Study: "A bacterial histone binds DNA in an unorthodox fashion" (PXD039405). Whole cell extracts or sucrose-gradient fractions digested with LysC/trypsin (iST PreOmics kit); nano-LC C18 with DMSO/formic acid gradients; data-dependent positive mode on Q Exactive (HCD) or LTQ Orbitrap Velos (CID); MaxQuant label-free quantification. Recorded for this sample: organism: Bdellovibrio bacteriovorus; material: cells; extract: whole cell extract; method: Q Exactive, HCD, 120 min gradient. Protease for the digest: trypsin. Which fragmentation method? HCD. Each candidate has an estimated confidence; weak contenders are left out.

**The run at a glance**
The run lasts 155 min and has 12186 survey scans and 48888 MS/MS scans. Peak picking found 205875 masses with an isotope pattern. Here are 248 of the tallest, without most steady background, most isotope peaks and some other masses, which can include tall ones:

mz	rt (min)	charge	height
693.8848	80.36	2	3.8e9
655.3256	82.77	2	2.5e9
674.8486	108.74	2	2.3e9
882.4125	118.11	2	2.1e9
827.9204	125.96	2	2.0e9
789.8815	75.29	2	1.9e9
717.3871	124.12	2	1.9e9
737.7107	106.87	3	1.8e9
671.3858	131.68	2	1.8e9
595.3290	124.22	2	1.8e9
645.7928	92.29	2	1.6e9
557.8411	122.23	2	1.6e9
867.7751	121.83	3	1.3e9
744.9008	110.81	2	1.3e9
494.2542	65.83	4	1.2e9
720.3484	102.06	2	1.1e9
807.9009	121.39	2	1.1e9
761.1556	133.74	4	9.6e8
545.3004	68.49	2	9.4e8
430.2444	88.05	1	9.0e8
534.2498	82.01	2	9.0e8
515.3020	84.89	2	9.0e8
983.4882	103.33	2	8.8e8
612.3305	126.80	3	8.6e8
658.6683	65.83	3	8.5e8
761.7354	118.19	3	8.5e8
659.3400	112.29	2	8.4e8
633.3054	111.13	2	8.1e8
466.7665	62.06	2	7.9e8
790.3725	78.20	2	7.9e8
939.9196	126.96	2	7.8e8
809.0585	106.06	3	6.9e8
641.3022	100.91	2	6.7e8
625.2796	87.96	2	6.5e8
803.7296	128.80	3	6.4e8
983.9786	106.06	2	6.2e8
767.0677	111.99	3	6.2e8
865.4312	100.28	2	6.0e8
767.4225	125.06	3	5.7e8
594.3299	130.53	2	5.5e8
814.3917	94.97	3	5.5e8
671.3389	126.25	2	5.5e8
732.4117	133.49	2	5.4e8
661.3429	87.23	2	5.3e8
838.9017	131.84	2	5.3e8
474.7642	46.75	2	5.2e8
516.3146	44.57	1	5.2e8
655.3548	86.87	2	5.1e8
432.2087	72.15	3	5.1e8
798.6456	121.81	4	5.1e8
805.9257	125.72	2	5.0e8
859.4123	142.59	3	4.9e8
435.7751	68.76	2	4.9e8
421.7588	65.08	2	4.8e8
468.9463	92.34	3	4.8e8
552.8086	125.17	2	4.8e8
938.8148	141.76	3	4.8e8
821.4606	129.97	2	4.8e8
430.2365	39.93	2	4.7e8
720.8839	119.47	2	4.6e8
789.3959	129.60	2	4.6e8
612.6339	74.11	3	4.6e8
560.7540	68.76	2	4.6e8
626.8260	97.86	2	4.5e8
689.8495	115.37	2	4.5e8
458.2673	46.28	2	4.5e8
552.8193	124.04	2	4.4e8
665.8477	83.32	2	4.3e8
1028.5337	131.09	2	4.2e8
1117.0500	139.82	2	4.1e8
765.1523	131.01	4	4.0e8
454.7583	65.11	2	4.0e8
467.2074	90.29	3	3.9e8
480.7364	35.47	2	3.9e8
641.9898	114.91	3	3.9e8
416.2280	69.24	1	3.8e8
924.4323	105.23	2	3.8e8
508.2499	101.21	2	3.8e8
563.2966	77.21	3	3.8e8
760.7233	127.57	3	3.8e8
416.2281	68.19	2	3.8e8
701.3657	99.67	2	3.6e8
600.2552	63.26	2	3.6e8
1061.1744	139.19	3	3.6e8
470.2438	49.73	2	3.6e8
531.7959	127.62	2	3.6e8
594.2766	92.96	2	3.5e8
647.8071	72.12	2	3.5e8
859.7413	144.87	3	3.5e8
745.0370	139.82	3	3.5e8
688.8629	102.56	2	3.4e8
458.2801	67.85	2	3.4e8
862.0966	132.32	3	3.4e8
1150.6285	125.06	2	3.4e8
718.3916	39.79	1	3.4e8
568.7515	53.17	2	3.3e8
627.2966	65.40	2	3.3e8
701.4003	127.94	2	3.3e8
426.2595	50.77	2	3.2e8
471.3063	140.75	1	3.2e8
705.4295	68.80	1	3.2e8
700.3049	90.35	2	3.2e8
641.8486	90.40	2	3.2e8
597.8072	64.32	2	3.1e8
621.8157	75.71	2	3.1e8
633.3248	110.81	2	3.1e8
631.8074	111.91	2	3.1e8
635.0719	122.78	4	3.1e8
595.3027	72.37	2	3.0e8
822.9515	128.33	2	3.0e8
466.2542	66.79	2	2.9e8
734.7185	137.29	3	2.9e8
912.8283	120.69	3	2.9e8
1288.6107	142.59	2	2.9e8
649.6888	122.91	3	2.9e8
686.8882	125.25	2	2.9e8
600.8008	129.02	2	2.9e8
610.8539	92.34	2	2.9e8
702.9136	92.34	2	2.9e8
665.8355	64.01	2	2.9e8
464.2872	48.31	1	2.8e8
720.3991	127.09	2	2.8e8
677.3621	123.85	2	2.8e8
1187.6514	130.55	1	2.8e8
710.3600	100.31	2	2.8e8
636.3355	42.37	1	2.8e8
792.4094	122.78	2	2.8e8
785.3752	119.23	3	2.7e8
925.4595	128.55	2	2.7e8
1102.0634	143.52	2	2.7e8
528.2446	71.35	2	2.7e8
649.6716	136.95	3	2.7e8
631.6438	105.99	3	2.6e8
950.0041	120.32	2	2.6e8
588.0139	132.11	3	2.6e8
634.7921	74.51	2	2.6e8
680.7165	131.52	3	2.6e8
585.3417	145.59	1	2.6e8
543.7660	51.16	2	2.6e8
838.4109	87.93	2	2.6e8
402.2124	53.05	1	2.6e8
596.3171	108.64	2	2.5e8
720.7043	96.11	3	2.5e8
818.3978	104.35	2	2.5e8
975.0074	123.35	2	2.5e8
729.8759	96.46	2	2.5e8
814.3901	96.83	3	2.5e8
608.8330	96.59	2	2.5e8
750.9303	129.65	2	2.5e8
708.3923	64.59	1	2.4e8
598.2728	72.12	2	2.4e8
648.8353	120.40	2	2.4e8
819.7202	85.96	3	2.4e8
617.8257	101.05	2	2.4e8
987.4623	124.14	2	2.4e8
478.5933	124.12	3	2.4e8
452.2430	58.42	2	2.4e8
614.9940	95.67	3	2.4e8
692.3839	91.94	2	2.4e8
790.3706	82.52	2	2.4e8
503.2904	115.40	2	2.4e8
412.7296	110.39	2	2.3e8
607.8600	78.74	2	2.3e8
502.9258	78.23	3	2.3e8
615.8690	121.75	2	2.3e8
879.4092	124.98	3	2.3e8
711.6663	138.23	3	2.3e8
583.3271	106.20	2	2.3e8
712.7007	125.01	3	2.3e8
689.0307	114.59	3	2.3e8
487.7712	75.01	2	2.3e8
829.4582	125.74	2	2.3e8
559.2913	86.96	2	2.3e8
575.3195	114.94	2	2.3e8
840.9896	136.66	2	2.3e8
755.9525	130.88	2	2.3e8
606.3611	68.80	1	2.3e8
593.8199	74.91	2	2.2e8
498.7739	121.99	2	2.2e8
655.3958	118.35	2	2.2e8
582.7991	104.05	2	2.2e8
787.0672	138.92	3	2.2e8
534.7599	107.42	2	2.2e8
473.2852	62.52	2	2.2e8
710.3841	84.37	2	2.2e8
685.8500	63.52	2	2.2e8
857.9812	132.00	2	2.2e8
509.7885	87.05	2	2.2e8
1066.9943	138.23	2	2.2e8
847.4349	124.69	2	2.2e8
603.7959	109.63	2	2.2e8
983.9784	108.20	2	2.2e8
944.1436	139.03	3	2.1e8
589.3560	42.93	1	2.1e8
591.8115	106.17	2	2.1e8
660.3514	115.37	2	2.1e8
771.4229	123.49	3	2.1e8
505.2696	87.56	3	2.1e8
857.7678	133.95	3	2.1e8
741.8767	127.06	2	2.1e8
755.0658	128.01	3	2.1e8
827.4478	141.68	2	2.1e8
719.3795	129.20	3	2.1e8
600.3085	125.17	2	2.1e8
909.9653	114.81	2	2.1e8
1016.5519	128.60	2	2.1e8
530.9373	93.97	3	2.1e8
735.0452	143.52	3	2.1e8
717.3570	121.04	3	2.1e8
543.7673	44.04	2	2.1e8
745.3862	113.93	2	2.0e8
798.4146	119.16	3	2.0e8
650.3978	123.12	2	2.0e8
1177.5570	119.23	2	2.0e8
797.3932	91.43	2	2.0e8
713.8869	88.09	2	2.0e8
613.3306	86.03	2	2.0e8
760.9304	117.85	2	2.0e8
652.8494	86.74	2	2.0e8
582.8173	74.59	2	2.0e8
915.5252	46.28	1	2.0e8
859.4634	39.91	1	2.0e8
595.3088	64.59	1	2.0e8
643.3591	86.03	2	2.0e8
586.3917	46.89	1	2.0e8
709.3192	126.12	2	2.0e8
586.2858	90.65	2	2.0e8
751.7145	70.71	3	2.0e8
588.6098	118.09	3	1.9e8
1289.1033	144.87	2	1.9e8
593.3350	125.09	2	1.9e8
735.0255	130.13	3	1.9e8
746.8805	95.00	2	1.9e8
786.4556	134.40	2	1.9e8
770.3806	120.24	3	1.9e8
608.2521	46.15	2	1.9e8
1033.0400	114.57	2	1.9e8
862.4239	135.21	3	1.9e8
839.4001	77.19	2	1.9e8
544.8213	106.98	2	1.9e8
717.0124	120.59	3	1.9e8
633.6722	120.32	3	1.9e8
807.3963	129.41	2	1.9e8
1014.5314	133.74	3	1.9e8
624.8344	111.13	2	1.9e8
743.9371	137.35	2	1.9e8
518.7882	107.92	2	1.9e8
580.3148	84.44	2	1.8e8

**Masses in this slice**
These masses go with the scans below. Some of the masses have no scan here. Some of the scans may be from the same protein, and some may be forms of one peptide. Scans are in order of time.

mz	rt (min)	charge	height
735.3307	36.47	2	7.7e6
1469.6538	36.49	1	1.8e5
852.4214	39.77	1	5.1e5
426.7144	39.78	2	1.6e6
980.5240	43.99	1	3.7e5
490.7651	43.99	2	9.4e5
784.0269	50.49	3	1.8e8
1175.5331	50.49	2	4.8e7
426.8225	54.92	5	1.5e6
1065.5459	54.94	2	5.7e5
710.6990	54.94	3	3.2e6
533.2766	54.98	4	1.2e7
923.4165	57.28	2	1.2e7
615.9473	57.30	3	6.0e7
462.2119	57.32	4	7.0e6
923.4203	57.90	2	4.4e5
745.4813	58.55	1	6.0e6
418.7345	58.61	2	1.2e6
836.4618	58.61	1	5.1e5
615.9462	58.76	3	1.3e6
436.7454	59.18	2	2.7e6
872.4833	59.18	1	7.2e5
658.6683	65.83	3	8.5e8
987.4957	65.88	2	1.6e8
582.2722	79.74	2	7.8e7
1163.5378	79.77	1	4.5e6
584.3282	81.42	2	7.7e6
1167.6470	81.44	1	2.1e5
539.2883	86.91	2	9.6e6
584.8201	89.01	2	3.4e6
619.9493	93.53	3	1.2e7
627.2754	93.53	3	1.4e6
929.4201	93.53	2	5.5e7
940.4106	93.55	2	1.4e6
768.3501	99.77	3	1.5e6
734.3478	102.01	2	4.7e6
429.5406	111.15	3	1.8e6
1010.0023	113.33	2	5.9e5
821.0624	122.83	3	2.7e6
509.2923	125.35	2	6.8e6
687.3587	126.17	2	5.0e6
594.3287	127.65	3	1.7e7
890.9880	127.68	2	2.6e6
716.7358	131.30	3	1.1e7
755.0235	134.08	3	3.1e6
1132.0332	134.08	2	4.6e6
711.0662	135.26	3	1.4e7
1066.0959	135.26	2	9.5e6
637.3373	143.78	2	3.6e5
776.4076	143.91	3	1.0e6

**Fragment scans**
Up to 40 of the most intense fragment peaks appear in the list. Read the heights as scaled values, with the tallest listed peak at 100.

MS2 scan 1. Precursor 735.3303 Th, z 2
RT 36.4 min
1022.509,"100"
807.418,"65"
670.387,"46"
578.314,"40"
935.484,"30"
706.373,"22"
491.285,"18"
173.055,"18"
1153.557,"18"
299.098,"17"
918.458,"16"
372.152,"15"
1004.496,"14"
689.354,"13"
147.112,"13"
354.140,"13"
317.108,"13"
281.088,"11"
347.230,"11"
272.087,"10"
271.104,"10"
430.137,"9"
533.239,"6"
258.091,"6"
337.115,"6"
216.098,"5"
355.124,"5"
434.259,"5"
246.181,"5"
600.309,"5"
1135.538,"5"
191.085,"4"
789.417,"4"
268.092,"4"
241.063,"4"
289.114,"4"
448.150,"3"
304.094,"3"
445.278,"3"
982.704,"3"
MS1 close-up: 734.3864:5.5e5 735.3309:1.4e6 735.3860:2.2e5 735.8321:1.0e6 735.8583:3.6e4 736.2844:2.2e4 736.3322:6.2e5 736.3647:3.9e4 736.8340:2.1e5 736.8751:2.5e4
Candidates:
1. GDGSMSQTQSGSTVK: 99%
Annotation: 147.112 y1, 173.055 b2, 216.098 int. SQ, 246.181 y2, 289.114 a4, 299.098 b4-18, 317.108 b4, 347.230 y3, 430.137 b5-18, 434.259 y4, 448.150 b5, 491.285 y5, 578.314 y6, 689.354 y7-17, 706.373 y7, 789.417 y8-18, 807.418 y8, 918.458 y9-17, 935.484 y9, 1004.496 y10-18, 1022.509 y10, 1135.538 y11-18, 1153.557 y11

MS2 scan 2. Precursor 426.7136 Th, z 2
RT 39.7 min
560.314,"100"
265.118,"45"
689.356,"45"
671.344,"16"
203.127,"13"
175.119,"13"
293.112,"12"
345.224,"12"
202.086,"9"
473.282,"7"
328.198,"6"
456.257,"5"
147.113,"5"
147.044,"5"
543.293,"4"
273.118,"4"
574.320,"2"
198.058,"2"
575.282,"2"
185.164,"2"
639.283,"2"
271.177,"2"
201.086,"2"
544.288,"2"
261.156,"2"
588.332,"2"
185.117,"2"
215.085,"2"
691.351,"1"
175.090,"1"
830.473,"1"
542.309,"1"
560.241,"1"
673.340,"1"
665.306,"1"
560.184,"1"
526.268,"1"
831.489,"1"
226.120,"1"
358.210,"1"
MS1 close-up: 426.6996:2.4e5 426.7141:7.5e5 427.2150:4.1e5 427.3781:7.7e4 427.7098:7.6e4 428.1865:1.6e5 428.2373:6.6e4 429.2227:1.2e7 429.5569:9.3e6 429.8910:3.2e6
Candidates:
1. YESQGLR: 99%
Annotation: 175.119 y1, 265.118 a2, 271.177 y2-17, 273.118 int. SQG, 293.112 b2, 328.198 y3-17, 345.224 y3, 456.257 y4-17, 473.282 y4, 542.309 y5-18, 543.293 y5-17, 560.314 y5, 671.344 y6-18, 689.356 y6

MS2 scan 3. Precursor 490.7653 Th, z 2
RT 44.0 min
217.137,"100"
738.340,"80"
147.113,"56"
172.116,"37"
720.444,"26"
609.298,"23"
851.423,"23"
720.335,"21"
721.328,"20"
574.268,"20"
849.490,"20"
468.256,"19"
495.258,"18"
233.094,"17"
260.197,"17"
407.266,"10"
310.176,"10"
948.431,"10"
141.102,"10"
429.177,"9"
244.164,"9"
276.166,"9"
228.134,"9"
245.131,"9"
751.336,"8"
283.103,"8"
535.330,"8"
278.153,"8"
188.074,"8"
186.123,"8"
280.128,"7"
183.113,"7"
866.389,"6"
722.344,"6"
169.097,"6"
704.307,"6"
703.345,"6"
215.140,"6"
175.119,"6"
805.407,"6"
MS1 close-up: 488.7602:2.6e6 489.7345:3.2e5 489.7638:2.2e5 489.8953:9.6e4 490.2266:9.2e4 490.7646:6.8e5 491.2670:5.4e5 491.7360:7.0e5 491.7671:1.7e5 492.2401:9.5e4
Candidates:
1. MEK[Carbamidomethyl]QFLK: 90%
Annotation: 147.113 y1, 233.094 a2, 260.197 y2, 407.266 y3, 429.177 b3-17, 535.330 y4, 574.268 b4, 704.307 b5-17, 720.444 y5, 721.328 b5, 849.490 y6

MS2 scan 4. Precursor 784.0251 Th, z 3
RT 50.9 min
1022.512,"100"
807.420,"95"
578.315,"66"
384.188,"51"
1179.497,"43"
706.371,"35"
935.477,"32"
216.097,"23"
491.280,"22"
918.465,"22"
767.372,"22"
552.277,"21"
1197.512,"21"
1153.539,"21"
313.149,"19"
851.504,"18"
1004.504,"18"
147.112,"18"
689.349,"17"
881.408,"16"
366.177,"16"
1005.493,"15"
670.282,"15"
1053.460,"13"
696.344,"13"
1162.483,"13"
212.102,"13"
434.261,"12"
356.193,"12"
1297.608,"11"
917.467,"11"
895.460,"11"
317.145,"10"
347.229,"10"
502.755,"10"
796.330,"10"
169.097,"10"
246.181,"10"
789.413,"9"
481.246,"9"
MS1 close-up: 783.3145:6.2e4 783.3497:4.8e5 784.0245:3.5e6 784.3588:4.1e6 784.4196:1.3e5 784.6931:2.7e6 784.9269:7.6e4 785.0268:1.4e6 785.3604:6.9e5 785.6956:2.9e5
Against scan 1, this peptide measures about 880.41 Da heavier. Recurring here: that scan's y3, y4, y5, y6, y7, y8, y9 and y10. Shifted by that mass: scan 1's b2 to 1053.460 (b12 here), b4 to 1197.512 (b14 here).
Candidates:
1. APNTPASGANGDGSMSQTQSGSTVK: 99%
Annotation: 147.112 y1, 169.097 b2, 212.102 int. PN, 216.097 int. NT, 246.181 y2, 313.149 int. PNT, 317.145 int. SQT, 347.229 y3, 356.193 a4, 366.177 b4-18, 384.188 b4, 434.261 y4, 481.246 b5, 491.280 y5, 502.755 y10-18^2+, 552.277 b6, 578.315 y6, 689.349 y7-17, 706.371 y7, 767.372 b9, 789.413 y8-18, 807.420 y8, 881.408 b10, 917.467 y9-18, 935.477 y9, 1004.504 y10-18, 1005.493 y10-17, 1022.512 y10, 1053.460 b12, 1179.497 b14-18, 1197.512 b14, 1297.608 y13

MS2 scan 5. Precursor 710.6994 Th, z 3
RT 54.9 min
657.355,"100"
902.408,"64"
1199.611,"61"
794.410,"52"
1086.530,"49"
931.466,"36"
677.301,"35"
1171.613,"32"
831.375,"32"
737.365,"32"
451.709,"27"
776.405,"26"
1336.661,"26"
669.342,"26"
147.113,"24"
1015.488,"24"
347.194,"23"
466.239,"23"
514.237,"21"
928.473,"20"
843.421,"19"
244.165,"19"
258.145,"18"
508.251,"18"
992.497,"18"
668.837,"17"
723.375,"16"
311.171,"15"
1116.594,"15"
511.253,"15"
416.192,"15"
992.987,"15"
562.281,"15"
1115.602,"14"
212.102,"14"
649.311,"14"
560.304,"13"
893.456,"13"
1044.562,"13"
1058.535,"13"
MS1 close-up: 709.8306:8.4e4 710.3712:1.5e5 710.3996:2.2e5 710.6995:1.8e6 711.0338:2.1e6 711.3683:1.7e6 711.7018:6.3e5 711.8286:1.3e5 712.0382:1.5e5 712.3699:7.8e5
Candidates:
1. RDQNYPGAIAIHHPNVAEK: 99%
Annotation: 147.113 y1, 212.102 int. PN, 258.145 y2-18, 311.171 int. PNV, 347.194 y3, 416.192 b7^2+, 451.709 b8^2+, 466.239 y8^2+, 508.251 b9^2+, 511.253 int. PNVAE, 514.237 b4, 560.304 y5, 657.355 y6, 668.837 b12^2+, 669.342 b12^2+ iso1, 677.301 b5, 737.365 b13^2+, 776.405 y7-18, 794.410 y7, 831.375 b7, 902.408 b8, 931.466 y8, 992.497 b18^2+, 1015.488 b9, 1044.562 y9, 1058.535 a10, 1086.530 b10, 1115.602 y10, 1171.613 a11, 1199.611 b11, 1336.661 b12

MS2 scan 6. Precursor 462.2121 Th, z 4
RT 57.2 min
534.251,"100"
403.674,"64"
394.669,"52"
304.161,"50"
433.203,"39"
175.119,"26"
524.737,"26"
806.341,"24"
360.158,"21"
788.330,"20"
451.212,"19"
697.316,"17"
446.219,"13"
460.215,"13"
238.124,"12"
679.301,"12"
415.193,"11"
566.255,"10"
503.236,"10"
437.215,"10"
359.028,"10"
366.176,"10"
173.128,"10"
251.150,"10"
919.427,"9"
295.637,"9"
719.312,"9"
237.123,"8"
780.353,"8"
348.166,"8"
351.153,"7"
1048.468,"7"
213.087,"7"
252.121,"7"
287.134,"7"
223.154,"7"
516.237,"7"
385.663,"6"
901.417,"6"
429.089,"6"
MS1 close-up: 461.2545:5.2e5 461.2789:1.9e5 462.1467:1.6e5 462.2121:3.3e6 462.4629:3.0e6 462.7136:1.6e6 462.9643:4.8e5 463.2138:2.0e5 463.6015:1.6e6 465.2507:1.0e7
Candidates:
1. HLDHSESLETYTEER: 99%
Annotation: 175.119 y1, 223.154 a2, 251.150 b2, 252.121 b4^2+, 287.134 y2-17, 295.637 b5^2+, 304.161 y2, 348.166 b3-18, 351.153 b6-18^2+, 360.158 b6^2+, 366.176 b3, 394.669 b7-18^2+, 403.674 b7^2+, 415.193 y3-18, 433.203 y3, 451.212 b8-18^2+, 460.215 b8^2+, 503.236 b4, 516.237 y4-18, 524.737 b9^2+, 534.251 y4, 566.255 b10-18^2+, 679.301 y5-18, 697.316 y5, 719.312 b6, 780.353 y6-18, 788.330 b7-18, 806.341 b7, 901.417 b8-18, 919.427 b8, 1048.468 b9

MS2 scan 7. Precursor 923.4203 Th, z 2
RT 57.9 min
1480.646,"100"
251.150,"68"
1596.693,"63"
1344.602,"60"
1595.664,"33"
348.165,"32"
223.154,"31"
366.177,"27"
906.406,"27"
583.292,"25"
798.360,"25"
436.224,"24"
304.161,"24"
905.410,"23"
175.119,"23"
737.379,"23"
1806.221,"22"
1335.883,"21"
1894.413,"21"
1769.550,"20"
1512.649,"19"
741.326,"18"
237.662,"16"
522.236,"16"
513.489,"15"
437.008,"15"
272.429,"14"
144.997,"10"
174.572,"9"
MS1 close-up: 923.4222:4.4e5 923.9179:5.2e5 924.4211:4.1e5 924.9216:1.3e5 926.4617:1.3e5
Same neutral mass as scan 6, in a different charge state. The peaks in common include that scan's b2, b3, y1 and y2.
Candidates:
1. HLDHSESLETYTEER: 90%
Annotation: 175.119 y1, 223.154 a2, 251.150 b2, 304.161 y2, 348.165 b3-18, 366.177 b3, 798.360 y6, 1480.646 y12, 1595.664 y13

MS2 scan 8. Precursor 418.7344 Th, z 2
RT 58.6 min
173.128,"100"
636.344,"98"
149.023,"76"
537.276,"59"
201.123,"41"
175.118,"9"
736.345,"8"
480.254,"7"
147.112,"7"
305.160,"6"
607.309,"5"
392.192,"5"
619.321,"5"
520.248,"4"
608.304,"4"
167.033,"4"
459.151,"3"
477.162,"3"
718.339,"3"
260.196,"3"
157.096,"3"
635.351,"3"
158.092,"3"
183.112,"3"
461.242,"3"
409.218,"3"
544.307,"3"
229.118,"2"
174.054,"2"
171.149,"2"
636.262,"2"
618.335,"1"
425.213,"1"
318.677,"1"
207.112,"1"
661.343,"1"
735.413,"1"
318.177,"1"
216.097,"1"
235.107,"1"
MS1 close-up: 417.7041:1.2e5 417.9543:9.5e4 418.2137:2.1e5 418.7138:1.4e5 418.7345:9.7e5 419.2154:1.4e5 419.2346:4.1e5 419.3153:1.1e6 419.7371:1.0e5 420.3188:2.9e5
Candidates:
1. TVVGASFR: 99%
Annotation: 157.096 int. VG, 158.092 y1-17, 173.128 a2, 175.118 y1, 183.112 b2-18, 201.123 b2, 207.112 int. SF-28, 216.097 int. GAS, 235.107 int. SF, 305.160 y2-17, 318.677 y6^2+, 392.192 y3-17, 409.218 y3, 480.254 y4, 520.248 y5-17, 537.276 y5, 618.335 y6-18, 619.321 y6-17, 636.344 y6, 735.413 y7

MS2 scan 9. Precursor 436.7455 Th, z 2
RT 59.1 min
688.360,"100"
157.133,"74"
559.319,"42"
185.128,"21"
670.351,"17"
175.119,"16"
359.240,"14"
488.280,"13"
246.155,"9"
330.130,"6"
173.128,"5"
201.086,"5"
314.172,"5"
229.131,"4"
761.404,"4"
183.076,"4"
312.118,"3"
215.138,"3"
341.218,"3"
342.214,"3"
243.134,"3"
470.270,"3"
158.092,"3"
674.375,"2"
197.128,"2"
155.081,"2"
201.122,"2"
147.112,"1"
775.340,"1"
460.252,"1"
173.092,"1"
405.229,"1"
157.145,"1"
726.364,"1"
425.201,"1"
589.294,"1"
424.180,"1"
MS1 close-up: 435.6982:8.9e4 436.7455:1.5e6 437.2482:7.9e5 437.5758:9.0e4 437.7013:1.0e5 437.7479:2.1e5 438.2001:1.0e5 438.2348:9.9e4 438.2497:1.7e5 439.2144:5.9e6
Candidates:
1. AIEAELAR: 99%
Annotation: 157.133 a2, 158.092 y1-17, 173.092 int. EA-28, 175.119 y1, 183.076 int. EA-18, 185.128 b2, 201.086 int. EA, 215.138 int. IE-28, 229.131 y2-17, 243.134 int. IE, 246.155 y2, 312.118 int. EAE-18, 314.172 b3, 330.130 int. EAE, 342.214 y3-17, 359.240 y3, 470.270 y4-18, 488.280 y4, 559.319 y5, 670.351 y6-18, 688.360 y6

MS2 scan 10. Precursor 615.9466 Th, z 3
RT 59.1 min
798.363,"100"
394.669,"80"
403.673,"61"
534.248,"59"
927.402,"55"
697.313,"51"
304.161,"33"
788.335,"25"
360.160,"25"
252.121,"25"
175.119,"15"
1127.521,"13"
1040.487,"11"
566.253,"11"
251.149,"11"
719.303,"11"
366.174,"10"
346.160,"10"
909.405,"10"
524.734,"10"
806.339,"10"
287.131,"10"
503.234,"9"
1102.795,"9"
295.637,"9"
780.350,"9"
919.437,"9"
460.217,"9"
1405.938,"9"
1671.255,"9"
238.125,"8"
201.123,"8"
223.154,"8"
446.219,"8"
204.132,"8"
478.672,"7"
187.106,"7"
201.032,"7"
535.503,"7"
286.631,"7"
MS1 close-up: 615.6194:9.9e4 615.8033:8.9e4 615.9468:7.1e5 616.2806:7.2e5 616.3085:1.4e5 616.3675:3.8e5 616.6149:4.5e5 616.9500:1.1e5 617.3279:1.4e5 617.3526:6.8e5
The same neutral mass as scan 6, at another charge, but 2 min later. The peaks in common include that scan's b7, b7^2+, b8^2+, b9^2+, y1, y2, y4 and y5.
Candidates:
1. HLDHSESLETYTEER: 99%
Annotation: 175.119 y1, 201.123 int. SL, 223.154 a2, 251.149 b2, 252.121 b4^2+, 286.631 b5-18^2+, 287.131 y2-17, 295.637 b5^2+, 304.161 y2, 360.160 b6^2+, 366.174 b3, 394.669 b7-18^2+, 403.673 b7^2+, 460.217 b8^2+, 503.234 b4, 524.734 b9^2+, 534.248 y4, 566.253 b10-18^2+, 697.313 y5, 719.303 b6, 780.350 y6-18, 788.335 b7-18, 798.363 y6, 806.339 b7, 927.402 y7, 1040.487 y8, 1127.521 y9

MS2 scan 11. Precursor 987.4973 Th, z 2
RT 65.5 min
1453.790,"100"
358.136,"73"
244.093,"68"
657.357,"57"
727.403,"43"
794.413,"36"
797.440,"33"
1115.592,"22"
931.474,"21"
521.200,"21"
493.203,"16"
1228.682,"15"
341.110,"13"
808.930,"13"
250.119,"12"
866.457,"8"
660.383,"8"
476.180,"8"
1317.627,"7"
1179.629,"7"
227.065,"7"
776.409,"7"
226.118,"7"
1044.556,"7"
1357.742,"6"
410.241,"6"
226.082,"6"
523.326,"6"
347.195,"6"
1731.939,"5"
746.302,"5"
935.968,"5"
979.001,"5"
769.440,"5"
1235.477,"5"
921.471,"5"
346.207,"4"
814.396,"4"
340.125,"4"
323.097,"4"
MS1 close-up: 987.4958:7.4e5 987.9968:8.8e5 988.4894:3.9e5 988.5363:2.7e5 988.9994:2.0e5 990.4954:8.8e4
Against scan 5, this peptide measures about 156.10 Da lighter. Shared peaks include scan 5's y3, y6, y7, y8, y9 and y10. Moved by the same mass: that scan's b4 to 358.136 (b3 here), b5 to 521.200 (b4 here), b8 to 746.302 (b7 here).
Candidates:
1. DQNYPGAIAIHHPNVAEK: 99%
Annotation: 226.082 b2-18, 226.118 int. PGA, 227.065 b2-17, 244.093 b2, 340.125 b3-18, 341.110 b3-17, 347.195 y3, 358.136 b3, 410.241 int. PGAIA, 493.203 a4, 521.200 b4, 523.326 int. PGAIAI, 657.357 y6, 727.403 y14^2+, 746.302 b7, 776.409 y7-18, 794.413 y7, 808.930 y15^2+, 814.396 b15^2+, 921.471 y17-17^2+, 931.474 y8, 1044.556 y9, 1115.592 y10, 1228.682 y11, 1317.627 b12, 1453.790 y14

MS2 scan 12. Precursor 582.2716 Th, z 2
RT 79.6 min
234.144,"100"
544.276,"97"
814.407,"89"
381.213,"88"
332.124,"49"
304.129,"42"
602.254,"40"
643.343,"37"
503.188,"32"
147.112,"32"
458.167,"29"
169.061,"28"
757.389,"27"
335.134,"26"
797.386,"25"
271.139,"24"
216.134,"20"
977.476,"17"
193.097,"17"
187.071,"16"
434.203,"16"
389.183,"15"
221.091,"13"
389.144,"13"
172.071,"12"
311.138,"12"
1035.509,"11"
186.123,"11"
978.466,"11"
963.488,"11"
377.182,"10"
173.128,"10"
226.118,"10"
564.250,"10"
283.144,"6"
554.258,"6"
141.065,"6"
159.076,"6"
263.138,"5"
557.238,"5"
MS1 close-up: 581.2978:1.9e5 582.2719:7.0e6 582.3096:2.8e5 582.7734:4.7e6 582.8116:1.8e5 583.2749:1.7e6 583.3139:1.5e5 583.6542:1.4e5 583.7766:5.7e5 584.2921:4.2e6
Candidates:
1. EGYGNVYFSK: 99%
Annotation: 147.112 y1, 159.076 a2, 169.061 b2-18, 172.071 int. GN, 187.071 b2, 193.097 int. GY-28, 216.134 y2-18, 221.091 int. GY, 234.144 y2, 263.138 int. VY, 271.139 int. GNV, 283.144 int. YF-28, 311.138 int. YF, 332.124 b3-18, 335.134 int. YGN, 377.182 int. NVY, 381.213 y3, 389.144 b4-18, 434.203 int. YGNV, 503.188 b5-18, 544.276 y4, 602.254 b6-18, 643.343 y5, 757.389 y6, 797.386 y7-17, 814.407 y7, 977.476 y8

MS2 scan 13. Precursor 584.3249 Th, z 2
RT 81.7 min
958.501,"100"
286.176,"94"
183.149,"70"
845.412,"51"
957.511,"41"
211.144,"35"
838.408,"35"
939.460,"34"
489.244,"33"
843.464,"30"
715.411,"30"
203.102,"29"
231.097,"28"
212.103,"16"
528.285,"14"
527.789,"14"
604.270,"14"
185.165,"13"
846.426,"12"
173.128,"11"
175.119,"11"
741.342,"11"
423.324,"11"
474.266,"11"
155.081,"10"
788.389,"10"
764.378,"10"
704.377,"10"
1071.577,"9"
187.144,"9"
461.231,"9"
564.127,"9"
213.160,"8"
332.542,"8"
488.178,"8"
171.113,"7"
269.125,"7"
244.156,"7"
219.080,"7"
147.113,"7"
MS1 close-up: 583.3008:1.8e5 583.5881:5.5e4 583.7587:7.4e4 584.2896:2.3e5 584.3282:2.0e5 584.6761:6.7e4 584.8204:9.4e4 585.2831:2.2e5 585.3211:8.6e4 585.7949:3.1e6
Candidates:
1. LPNGAGALGIER: 90%
Annotation: 175.119 y1, 183.149 a2, 211.144 b2, 269.125 int. PNG, 474.266 y4, 527.789 y11^2+, 715.411 y7, 843.464 y9, 957.511 y10

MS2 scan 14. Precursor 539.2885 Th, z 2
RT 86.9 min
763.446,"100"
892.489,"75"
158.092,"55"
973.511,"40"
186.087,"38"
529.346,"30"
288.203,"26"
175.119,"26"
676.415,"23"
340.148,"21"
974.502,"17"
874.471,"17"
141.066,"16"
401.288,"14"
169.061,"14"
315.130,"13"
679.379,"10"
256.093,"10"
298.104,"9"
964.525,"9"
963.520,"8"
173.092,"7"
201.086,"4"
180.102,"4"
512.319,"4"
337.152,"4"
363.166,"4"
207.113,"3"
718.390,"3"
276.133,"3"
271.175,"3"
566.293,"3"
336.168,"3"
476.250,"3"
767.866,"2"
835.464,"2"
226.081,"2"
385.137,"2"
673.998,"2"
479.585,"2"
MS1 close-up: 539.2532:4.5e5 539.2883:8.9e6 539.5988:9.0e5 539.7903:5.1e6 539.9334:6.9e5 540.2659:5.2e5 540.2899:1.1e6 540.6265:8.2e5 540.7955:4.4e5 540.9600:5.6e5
Candidates:
1. NAEYLQALR: 50%
Annotation: 158.092 a2, 169.061 b2-17, 173.092 int. AE-28, 175.119 y1, 186.087 b2, 201.086 int. AE, 271.175 y2-17, 288.203 y2, 298.104 b3-17, 315.130 b3, 476.250 int. YLQA, 763.446 y6, 874.471 y7-18, 892.489 y7, 963.520 y8, 964.525 y8 iso1

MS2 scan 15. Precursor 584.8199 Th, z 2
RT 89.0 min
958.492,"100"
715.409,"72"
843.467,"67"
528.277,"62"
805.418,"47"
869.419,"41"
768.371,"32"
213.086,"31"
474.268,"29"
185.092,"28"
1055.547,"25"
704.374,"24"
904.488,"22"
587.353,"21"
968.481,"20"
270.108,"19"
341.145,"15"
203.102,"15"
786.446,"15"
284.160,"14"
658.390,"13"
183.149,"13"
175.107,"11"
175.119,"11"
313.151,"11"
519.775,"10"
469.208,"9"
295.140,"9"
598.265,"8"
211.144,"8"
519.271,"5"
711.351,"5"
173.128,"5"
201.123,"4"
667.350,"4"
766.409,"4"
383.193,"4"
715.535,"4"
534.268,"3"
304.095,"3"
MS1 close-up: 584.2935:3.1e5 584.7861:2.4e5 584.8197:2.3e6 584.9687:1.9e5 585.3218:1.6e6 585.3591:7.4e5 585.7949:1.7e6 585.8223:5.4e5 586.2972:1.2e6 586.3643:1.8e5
Compared with scan 13, the neutral mass is about 0.99 Da heavier. Shared peaks include that scan's b2, y1, y4, y7 and y9. Moved by the same mass, divided by the ion's charge: scan 13's y10 to 958.492, y11^2+ to 528.277.
Candidates:
1. LPN[Deamidated]GAGALGIER: 99%
Annotation: 175.119 y1, 183.149 a2, 185.092 int. PN[Deamidated]-28, 211.144 b2, 213.086 int. PN[Deamidated], 270.108 int. PN[Deamidated]G, 341.145 int. PN[Deamidated]GA, 383.193 b4, 474.268 y4, 519.271 y11-18^2+, 528.277 y11^2+, 587.353 y5, 658.390 y6, 715.409 y7, 786.446 y8, 843.467 y9, 958.492 y10, 1055.547 y11

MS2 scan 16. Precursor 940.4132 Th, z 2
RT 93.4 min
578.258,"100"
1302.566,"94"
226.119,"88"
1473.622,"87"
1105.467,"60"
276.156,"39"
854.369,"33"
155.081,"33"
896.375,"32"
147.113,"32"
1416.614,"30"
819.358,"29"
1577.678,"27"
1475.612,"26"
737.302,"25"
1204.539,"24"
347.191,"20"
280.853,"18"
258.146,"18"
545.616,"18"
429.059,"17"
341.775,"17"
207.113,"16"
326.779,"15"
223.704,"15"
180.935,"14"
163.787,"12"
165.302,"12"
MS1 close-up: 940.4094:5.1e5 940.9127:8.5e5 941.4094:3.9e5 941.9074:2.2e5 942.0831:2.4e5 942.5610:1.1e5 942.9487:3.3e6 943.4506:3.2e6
Candidates:
1. ATAYGPDVYGAVDAC[Carbamidomethyl]AEK plus a sodium ion in place of a proton (+21.982 Da), site not determined: 90%
Annotation: 147.113 y1, 155.081 b2-18, 226.119 b3-18, 258.146 y2-18, 276.156 y2, 347.191 y3, 578.258 y5, 854.369 y16^2+, 896.375 y17-17^2+, 1105.467 y10, 1204.539 y11, 1302.566 b13, 1416.614 y13, 1473.622 y14

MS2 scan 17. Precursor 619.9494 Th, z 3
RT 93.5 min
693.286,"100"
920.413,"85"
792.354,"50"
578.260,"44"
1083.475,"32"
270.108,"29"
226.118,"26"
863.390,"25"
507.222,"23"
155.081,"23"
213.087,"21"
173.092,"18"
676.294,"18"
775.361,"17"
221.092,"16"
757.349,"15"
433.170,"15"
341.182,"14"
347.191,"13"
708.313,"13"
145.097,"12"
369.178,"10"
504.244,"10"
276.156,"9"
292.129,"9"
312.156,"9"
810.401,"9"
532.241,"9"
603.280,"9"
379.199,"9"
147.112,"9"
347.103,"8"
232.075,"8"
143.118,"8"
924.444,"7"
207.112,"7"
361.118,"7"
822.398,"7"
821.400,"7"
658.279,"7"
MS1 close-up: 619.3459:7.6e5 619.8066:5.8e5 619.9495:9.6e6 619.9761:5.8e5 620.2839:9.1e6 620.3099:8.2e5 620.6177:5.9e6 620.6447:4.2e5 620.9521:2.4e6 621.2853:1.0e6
Against scan 16, the neutral mass is about 21.99 Da lighter. Recurring here: that scan's y1, y2, y3 and y5. Moved by the same mass: that scan's y10 to 1083.475.
Candidates:
1. ATAYGPDVYGAVDAC[Carbamidomethyl]AEK: 99%
Annotation: 145.097 a2, 147.112 y1, 155.081 b2-18, 173.092 b2, 213.087 int. PD, 221.092 int. YG, 226.118 b3-18, 232.075 int. AC[Carbamidomethyl], 270.108 int. GPD, 276.156 y2, 292.129 int. AYG, 312.156 int. PDV, 347.103 int. DAC[Carbamidomethyl], 347.191 y3, 361.118 int. C[Carbamidomethyl]AE, 369.178 int. GPDV, 433.170 int. YGPD, 507.222 y4, 532.241 int. PDVYG, 578.260 y5, 603.280 int. PDVYGA, 658.279 b7-18, 676.294 b7, 693.286 y6, 757.349 b8-18, 775.361 b8, 792.354 y7, 863.390 y8, 920.413 y9, 1083.475 y10

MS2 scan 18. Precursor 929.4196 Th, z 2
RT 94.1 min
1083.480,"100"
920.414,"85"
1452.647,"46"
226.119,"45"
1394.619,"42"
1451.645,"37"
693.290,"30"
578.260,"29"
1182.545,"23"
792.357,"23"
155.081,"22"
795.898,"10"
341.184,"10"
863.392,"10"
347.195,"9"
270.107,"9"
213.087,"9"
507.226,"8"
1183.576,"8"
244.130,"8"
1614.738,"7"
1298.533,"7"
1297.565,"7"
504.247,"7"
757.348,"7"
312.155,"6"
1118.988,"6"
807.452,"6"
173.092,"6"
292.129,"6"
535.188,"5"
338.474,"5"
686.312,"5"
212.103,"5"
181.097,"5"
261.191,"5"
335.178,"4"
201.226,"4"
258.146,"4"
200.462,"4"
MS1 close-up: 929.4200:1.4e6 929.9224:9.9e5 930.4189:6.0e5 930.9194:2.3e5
Same neutral mass as scan 17, in a different charge state. Recurring here: scan 17's y3, y4, y5, y6, y7, y8, y9 and y10.
Candidates:
1. ATAYGPDVYGAVDAC[Carbamidomethyl]AEK: 99%
Annotation: 155.081 b2-18, 173.092 b2, 213.087 int. PD, 226.119 b3-18, 244.130 b3, 258.146 y2-18, 270.107 int. GPD, 292.129 int. AYG, 312.155 int. PDV, 347.195 y3, 507.226 y4, 578.260 y5, 693.290 y6, 757.348 b8-18, 792.357 y7, 863.392 y8, 920.414 y9, 1083.480 y10, 1182.545 y11, 1297.565 y12, 1394.619 y13, 1451.645 y14, 1452.647 y14 iso1

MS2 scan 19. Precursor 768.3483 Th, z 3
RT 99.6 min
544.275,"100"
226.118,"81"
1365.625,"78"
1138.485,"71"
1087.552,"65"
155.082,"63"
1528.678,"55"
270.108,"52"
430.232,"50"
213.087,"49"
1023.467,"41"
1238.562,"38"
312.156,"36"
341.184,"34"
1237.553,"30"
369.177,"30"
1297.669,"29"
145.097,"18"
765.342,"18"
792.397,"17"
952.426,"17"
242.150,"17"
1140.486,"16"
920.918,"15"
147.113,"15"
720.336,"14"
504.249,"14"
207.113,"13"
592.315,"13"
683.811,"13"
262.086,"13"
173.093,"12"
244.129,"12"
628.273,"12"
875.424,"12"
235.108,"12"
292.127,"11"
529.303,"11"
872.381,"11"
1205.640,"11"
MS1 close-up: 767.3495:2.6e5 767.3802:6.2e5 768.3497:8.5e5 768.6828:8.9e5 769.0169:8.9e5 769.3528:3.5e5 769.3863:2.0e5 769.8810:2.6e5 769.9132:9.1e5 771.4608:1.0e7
Relative to scan 17, this peptide measures about 445.20 Da heavier. The peaks in common include scan 17's b2 and y1. Shifted by that mass: that scan's y3 to 792.397 (y6 here), y4 to 952.426 (y7 here), y5 to 1023.467 (y8 here), y6 to 1138.485 (y9 here), y7 to 1237.553 (y10 here).
Candidates:
1. ATAYGPDVYGAVDAC[Carbamidomethyl]AEK[Carbamidomethyl]MEK: 70%
Annotation: 145.097 a2, 147.113 y1, 155.082 b2-18, 173.093 b2, 207.113 int. AY-28, 213.087 int. PD, 226.118 b3-18, 235.108 int. AY, 244.129 b3, 270.108 int. GPD, 312.156 int. PDV, 369.177 int. GPDV, 592.315 y4, 792.397 y6, 952.426 y7, 1023.467 y8, 1138.485 y9, 1237.553 y10, 1238.562 y10 iso1, 1365.625 y12, 1528.678 y13

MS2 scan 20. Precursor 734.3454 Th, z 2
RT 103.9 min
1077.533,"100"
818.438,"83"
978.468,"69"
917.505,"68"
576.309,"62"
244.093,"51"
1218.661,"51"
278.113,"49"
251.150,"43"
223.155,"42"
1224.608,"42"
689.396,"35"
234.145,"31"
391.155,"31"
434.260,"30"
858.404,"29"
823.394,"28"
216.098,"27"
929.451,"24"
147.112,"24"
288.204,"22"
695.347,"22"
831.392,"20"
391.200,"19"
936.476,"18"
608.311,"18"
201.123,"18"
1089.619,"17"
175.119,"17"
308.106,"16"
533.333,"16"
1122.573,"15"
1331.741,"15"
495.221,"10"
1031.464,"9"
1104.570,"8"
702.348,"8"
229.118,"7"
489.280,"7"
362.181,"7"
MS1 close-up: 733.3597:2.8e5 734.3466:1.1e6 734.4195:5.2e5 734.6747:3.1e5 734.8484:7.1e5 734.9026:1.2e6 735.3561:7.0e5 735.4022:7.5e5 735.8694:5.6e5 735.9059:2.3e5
Candidates:
1. NEFC[Carbamidomethyl]VEISVNTR: 95%
Annotation: 175.119 y1, 201.123 int. IS, 216.098 a2, 229.118 int. VE, 244.093 b2, 308.106 int. FC[Carbamidomethyl], 489.280 y4, 576.309 y5, 689.396 y6, 818.438 y7, 917.505 y8, 1077.533 y9, 1224.608 y10
Probable second peptide in the scan: HLEDLNTLVSLSK, 2+, precursor 734.90. Ions: 147.112 y1, 234.145 y2, 251.150 b2, 434.260 y4, 495.221 b4, 533.333 y5, 823.394 b7, 936.476 b8, 1089.619 y10, 1122.573 b10, 1218.661 y11, 1331.741 y12

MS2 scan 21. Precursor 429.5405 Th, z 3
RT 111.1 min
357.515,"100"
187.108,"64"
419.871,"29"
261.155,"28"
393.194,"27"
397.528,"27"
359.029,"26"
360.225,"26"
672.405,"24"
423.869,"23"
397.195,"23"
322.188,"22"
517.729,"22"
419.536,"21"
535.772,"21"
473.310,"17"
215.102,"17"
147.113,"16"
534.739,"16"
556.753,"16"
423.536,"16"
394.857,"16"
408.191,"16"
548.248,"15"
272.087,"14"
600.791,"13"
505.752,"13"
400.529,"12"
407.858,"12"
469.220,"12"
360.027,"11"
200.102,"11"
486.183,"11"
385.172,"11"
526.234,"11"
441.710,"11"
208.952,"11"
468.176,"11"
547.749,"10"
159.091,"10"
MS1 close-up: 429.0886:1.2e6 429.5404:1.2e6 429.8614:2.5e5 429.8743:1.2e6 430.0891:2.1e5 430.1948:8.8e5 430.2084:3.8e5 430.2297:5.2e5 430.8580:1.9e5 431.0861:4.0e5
Candidates:
1. RFEDTNTTFR: 30%
Annotation: 322.188 y2, 423.536 prec-18^3+, 423.869 prec-17^3+, 547.749 b9-18^2+, 548.248 b4, 556.753 b9^2+

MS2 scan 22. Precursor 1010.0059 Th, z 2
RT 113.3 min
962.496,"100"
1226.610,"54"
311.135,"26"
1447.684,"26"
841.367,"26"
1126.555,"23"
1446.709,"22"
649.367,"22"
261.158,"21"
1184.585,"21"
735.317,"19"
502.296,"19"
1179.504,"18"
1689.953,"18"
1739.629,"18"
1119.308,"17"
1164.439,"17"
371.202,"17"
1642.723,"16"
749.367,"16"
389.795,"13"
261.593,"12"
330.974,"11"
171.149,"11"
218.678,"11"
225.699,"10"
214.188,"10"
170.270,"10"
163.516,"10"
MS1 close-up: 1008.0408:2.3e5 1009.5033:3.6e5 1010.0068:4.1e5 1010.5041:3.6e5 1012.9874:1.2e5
Candidates: no confident match

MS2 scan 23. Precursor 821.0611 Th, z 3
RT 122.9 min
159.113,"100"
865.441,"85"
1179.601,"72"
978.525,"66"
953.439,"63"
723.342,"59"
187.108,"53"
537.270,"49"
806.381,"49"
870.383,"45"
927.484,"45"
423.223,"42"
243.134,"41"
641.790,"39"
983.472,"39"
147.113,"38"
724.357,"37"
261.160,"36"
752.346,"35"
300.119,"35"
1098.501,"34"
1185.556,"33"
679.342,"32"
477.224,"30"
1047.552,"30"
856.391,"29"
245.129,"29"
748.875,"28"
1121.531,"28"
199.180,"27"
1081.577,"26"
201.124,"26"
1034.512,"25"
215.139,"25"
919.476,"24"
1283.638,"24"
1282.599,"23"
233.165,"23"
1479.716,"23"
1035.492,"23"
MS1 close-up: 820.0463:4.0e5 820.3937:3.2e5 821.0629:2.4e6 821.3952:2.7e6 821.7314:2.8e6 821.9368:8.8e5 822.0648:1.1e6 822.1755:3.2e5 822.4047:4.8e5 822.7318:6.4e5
Candidates:
1. SVLEEHGLLSGGPSDIM[Oxidation]WNFEK: 99%
Annotation: 147.113 y1, 159.113 a2, 187.108 b2, 201.124 int. LS, 215.139 int. LE-28, 243.134 int. LE, 300.119 int. PSD, 423.223 y3, 537.270 y4, 641.790 y10^2+, 723.342 y5, 752.346 b7, 806.381 y6-64, 865.441 b8, 870.383 y6, 978.525 b9, 983.472 y7, 1047.552 b10-18, 1098.501 y8, 1121.531 y9-64, 1179.601 b12, 1282.599 y10

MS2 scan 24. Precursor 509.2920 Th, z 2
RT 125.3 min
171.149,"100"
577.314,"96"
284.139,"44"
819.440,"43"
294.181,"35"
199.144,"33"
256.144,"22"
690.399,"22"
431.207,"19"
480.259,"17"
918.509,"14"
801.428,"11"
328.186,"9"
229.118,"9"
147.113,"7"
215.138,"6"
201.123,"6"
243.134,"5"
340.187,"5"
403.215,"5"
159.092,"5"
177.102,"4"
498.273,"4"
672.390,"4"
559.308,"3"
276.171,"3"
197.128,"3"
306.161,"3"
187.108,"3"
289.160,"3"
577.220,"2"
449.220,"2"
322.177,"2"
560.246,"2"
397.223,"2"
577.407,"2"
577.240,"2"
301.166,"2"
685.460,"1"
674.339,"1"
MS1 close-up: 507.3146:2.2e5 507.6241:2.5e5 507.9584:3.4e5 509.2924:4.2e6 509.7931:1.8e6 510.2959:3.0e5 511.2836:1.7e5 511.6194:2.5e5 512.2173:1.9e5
Candidates:
1. VVELPWFK: 99%
Annotation: 147.113 y1, 159.092 imm W, 171.149 a2, 199.144 b2, 201.123 int. VE-28, 215.138 int. EL-28, 229.118 int. VE, 243.134 int. EL, 256.144 int. PW-28, 276.171 y2-18, 284.139 int. PW, 289.160 y4^2+, 294.181 y2, 322.177 int. ELP-18, 328.186 b3, 340.187 int. ELP, 397.223 int. LPW, 431.207 int. PWF, 480.259 y3, 577.314 y4, 690.399 y5, 801.428 y6-18, 819.440 y6, 918.509 y7

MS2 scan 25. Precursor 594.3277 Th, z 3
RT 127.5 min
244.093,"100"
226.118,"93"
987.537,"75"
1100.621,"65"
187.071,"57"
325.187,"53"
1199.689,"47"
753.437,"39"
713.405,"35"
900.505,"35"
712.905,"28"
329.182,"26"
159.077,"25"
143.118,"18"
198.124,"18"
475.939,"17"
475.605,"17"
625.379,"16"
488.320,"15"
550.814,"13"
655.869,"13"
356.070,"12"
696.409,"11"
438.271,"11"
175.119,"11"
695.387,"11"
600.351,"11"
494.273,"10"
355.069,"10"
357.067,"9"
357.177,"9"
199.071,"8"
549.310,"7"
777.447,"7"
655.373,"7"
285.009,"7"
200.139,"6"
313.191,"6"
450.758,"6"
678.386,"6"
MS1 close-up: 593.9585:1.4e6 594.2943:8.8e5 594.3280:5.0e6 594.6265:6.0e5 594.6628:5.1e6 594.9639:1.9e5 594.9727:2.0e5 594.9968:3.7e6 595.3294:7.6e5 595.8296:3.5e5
Candidates:
1. DAGIPQVLSFGAHSLLR: 99%
Annotation: 159.077 a2, 175.119 y1, 187.071 b2, 198.124 int. PQ-28, 226.118 int. PQ, 244.093 b3, 313.191 y5^2+, 325.187 int. PQV, 329.182 a4, 357.177 b4, 438.271 int. IPQV, 450.758 y8^2+, 488.320 y4, 494.273 y9^2+, 550.814 y10^2+, 600.351 y11^2+, 625.379 y5, 655.373 y12-18^2+, 655.869 y12-17^2+, 696.409 y6, 712.905 y13^2+, 713.405 y13^2+ iso1, 753.437 y7, 900.505 y8, 987.537 y9, 1100.621 y10, 1199.689 y11

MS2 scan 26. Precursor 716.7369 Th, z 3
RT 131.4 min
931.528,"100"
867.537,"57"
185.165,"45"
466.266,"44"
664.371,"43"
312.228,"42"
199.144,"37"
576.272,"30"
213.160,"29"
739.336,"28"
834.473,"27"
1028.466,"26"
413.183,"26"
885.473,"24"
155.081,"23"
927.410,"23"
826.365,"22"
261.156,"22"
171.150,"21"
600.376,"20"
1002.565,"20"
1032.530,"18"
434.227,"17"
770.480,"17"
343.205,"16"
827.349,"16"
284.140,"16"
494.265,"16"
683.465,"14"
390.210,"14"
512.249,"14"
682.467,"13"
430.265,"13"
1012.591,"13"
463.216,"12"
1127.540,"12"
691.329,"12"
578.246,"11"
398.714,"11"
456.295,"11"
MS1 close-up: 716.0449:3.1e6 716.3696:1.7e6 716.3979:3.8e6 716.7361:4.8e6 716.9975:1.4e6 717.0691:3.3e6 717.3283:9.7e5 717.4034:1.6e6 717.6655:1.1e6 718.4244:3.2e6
Candidates:
1. LVEASNVTAFLAPGIGISM[Oxidation]IK picked at isotope +1: 90%
Annotation: 185.165 a2, 213.160 b2, 390.210 y3-17, 430.265 y4-64, 466.266 y9^2+, 494.265 y4, 600.376 y6-64, 664.371 y6, 770.480 y8-64, 834.473 y8, 885.473 b9, 931.528 y9, 1002.565 y10, 1032.530 b10

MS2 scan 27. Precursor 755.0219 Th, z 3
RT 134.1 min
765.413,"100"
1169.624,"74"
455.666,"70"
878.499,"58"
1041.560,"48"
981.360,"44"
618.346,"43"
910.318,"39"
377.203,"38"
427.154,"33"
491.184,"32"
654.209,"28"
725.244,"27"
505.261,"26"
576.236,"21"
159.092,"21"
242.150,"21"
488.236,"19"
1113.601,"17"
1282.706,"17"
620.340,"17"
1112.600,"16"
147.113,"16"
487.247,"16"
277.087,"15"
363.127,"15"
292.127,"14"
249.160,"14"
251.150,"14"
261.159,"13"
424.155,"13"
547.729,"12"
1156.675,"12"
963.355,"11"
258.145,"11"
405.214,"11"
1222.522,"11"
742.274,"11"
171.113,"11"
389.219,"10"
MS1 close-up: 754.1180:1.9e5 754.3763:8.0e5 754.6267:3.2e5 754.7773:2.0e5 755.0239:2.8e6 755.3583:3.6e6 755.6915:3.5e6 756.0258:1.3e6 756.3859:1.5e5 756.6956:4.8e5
Candidates:
1. M[Oxidation]EFDDAQGALGAYLFLQTEK: 99%
Annotation: 147.113 y1, 171.113 int. LG, 242.150 int. LQ, 258.145 y2-18, 261.159 int. LF, 277.087 b2, 292.127 int. GAY, 377.203 y3, 389.219 int. FLQ, 405.214 int. LGAY, 424.155 b3, 487.247 y4-18, 488.236 y4-17, 505.261 y4, 618.346 y5, 654.209 b5, 725.244 b6, 765.413 y6, 878.499 y7, 910.318 b8, 963.355 b9-18, 981.360 b9, 1041.560 y8, 1112.600 y9, 1113.601 y9 iso1, 1169.624 y10, 1282.706 y11

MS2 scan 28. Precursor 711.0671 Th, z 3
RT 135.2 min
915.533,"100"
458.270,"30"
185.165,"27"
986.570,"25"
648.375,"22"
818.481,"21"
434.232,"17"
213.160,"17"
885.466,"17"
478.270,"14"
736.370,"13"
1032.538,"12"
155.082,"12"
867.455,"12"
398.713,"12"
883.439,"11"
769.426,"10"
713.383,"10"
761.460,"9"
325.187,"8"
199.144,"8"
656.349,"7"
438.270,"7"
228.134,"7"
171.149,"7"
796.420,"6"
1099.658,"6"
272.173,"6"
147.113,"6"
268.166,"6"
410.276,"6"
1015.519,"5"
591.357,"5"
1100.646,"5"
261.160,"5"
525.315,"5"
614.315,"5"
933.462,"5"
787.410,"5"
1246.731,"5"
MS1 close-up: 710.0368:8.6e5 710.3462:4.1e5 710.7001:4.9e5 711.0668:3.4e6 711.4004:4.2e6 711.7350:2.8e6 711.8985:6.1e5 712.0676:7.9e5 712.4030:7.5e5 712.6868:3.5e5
Candidates:
1. LVEASNVTAFLAPGIGISMIK: 99%
Annotation: 147.113 y1, 155.082 int. PG, 185.165 a2, 213.160 b2, 228.134 int. GIG, 261.160 int. FL, 268.166 int. PGI, 325.187 int. PGIG, 438.270 int. PGIGI, 458.270 y9^2+, 478.270 y4, 591.357 y5, 614.315 b6, 648.375 y6, 713.383 b7, 761.460 y7, 796.420 b8-18, 818.481 y8, 867.455 b9-18, 885.466 b9, 915.533 y9, 986.570 y10, 1015.519 b10-17, 1032.538 b10, 1099.658 y11, 1246.731 y12

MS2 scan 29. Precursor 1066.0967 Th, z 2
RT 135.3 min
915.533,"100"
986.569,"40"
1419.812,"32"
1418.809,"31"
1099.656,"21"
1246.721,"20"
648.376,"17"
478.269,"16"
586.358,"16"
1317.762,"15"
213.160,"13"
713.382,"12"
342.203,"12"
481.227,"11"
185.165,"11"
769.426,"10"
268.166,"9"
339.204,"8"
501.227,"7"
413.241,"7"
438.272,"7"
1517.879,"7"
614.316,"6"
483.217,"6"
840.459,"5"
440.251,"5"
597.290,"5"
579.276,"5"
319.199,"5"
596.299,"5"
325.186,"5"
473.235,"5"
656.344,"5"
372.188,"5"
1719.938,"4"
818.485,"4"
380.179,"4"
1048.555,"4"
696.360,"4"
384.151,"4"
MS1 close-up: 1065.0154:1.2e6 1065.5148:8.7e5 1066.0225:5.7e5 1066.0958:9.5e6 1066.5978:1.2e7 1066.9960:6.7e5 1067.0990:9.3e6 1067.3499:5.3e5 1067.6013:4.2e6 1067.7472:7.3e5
Same neutral mass as scan 28, in a different charge state and at about the same time. Shared peaks include that scan's b7, y4, y6, y8, y9, y10, y11 and y12.
Candidates:
1. LVEASNVTAFLAPGIGISMIK: 99%
Annotation: 185.165 a2, 213.160 b2, 268.166 int. PGI, 325.186 int. PGIG, 339.204 int. LAPG, 342.203 b3, 372.188 int. ASNV, 413.241 b4, 438.272 int. PGIGI, 478.269 y4, 596.299 b6-18, 597.290 b6-17, 614.316 b6, 648.376 y6, 696.360 b7-17, 713.382 b7, 818.485 y8, 915.533 y9, 986.569 y10, 1099.656 y11, 1246.721 y12, 1317.762 y13, 1418.809 y14, 1419.812 y14 iso1, 1517.879 y15

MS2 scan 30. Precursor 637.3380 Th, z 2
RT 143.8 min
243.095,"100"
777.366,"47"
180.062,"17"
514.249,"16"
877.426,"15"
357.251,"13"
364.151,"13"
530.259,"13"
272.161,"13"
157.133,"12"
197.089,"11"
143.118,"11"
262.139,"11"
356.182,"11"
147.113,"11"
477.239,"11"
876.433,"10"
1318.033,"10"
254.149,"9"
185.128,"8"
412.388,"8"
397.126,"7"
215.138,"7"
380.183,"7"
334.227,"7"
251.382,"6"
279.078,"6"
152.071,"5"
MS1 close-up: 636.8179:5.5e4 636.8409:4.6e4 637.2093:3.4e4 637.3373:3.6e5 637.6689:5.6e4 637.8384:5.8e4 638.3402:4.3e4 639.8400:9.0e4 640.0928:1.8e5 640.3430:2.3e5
Candidates: no peptide assigned

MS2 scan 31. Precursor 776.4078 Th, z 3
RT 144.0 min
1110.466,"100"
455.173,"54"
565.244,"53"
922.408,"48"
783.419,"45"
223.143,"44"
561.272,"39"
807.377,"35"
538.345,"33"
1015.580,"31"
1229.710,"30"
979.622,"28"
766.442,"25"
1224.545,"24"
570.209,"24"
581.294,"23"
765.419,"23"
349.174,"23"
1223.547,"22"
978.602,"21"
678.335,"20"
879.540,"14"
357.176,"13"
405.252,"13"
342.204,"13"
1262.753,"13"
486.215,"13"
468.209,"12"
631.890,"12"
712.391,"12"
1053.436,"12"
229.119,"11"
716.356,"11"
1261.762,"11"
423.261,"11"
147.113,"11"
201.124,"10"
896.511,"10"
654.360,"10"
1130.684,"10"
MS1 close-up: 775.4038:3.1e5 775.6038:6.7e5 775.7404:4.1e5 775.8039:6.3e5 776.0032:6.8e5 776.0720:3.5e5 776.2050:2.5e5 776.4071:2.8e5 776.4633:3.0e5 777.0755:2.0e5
Candidates: no reliable match

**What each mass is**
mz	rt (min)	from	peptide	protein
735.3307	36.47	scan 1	GDGSMSQTQSGSTVK	Protease 1 (P15636) of Achromobacter lyticus, a contaminant
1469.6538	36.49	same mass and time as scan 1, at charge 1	GDGSMSQTQSGSTVK	Protease 1 (P15636) of Achromobacter lyticus, a contaminant
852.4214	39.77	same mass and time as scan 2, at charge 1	YESQGLR	btuE
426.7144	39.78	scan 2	YESQGLR	btuE
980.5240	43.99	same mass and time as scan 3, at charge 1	MEK[Carbamidomethyl]QFLK	PSrp-1
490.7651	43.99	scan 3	MEK[Carbamidomethyl]QFLK	PSrp-1
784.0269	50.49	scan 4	APNTPASGANGDGSMSQTQSGSTVK	Protease 1 (P15636) of Achromobacter lyticus, a contaminant
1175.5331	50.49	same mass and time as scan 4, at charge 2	APNTPASGANGDGSMSQTQSGSTVK	Protease 1 (P15636) of Achromobacter lyticus, a contaminant
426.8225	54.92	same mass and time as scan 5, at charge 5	RDQNYPGAIAIHHPNVAEK	Protease 1 (P15636) of Achromobacter lyticus, a contaminant
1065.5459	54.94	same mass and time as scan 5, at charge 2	RDQNYPGAIAIHHPNVAEK	Protease 1 (P15636) of Achromobacter lyticus, a contaminant
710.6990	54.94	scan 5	RDQNYPGAIAIHHPNVAEK	Protease 1 (P15636) of Achromobacter lyticus, a contaminant
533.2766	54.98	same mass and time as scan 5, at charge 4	RDQNYPGAIAIHHPNVAEK	Protease 1 (P15636) of Achromobacter lyticus, a contaminant
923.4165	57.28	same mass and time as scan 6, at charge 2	HLDHSESLETYTEER	PSrp-1
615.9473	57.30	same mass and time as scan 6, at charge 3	HLDHSESLETYTEER	PSrp-1
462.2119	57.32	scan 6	HLDHSESLETYTEER	PSrp-1
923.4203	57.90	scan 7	HLDHSESLETYTEER	PSrp-1
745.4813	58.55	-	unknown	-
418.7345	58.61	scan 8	TVVGASFR	Outer membrane protein beta-barrel domain-containing protein (Q6MI35)
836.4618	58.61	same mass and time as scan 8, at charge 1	TVVGASFR	Outer membrane protein beta-barrel domain-containing protein (Q6MI35)
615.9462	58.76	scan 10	HLDHSESLETYTEER	PSrp-1
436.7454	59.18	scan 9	AIEAELAR	btuE
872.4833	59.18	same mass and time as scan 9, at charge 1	AIEAELAR	btuE
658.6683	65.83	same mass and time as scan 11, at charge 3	DQNYPGAIAIHHPNVAEK	Protease 1 (P15636) of Achromobacter lyticus, a contaminant
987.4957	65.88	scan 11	DQNYPGAIAIHHPNVAEK	Protease 1 (P15636) of Achromobacter lyticus, a contaminant
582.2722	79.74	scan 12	EGYGNVYFSK	PSrp-1
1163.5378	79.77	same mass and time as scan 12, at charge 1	EGYGNVYFSK	PSrp-1
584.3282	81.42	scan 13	LPNGAGALGIER	Outer membrane protein beta-barrel domain-containing protein (Q6MI35)
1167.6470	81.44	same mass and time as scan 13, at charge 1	LPNGAGALGIER	Outer membrane protein beta-barrel domain-containing protein (Q6MI35)
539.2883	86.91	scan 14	NAEYLQALR (uncertain)	-
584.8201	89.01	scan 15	LPN[Deamidated]GAGALGIER	Outer membrane protein beta-barrel domain-containing protein (Q6MI35)
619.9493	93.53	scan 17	ATAYGPDVYGAVDAC[Carbamidomethyl]AEK	PSrp-1
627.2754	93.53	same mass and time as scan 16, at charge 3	ATAYGPDVYGAVDAC[Carbamidomethyl]AEK plus a sodium ion in place of a proton (+21.982 Da), site not determined	PSrp-1
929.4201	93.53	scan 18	ATAYGPDVYGAVDAC[Carbamidomethyl]AEK	PSrp-1
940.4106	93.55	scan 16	ATAYGPDVYGAVDAC[Carbamidomethyl]AEK, carrying a sodium ion in place of a proton (+21.982 Da) at an undetermined site	PSrp-1
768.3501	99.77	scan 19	ATAYGPDVYGAVDAC[Carbamidomethyl]AEK[Carbamidomethyl]MEK (uncertain)	PSrp-1, if the peptide is right
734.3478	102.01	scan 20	NEFC[Carbamidomethyl]VEISVNTR	PSrp-1
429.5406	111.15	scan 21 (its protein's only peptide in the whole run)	RFEDTNTTFR (only a guess)	Fimbrial protein (A0A9Q7ED72), if the peptide is right (rests on one peptide)
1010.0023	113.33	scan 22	unknown	-
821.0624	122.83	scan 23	SVLEEHGLLSGGPSDIM[Oxidation]WNFEK	btuE
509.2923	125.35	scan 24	VVELPWFK	queC
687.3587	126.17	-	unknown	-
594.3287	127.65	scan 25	DAGIPQVLSFGAHSLLR	Outer membrane protein beta-barrel domain-containing protein (Q6MI35)
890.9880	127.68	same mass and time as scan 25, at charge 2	DAGIPQVLSFGAHSLLR	Outer membrane protein beta-barrel domain-containing protein (Q6MI35)
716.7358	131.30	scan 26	LVEASNVTAFLAPGIGISM[Oxidation]IK picked at isotope +1	Outer membrane protein beta-barrel domain-containing protein (Q6MI35)
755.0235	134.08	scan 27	M[Oxidation]EFDDAQGALGAYLFLQTEK	Outer membrane protein beta-barrel domain-containing protein (Q6MI35)
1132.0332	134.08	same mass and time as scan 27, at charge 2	M[Oxidation]EFDDAQGALGAYLFLQTEK	Outer membrane protein beta-barrel domain-containing protein (Q6MI35)
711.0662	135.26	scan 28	LVEASNVTAFLAPGIGISMIK	Outer membrane protein beta-barrel domain-containing protein (Q6MI35)
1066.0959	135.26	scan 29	LVEASNVTAFLAPGIGISMIK	Outer membrane protein beta-barrel domain-containing protein (Q6MI35)
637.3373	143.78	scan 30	unknown	-
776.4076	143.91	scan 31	unknown	-

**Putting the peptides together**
- Scans 1, 4, 5 and 11: 4 peptides of Protease 1 (P15636, Achromobacter lyticus), a common contaminant. These scans cover residues 287-311 and 342-360 of its 653 residues.
- Scans 2, 9 and 23: 3 peptides of Glutathione peroxidase (btuE, Q6MQX6). These scans cover residues 52-58, 127-148 and 175-182 of its 182 residues.
- Scans 3, 6, 7, 10, 12, 16, 17, 18 and 20: 5 peptides of Ribosome-associated protein Y (PSrp-1, Q6MPK4). These scans cover residues 9-23, 34-43, 46-57 and 63-87 of its 116 residues. Scan 19 may belong here too.
- Scans 8, 13, 15, 25, 26, 27, 28 and 29: 5 peptides of Outer membrane protein beta-barrel domain-containing protein (Bd3340, Q6MI35). These scans cover residues 47-66, 68-105, 113-120 and 127-138 of its 164 residues.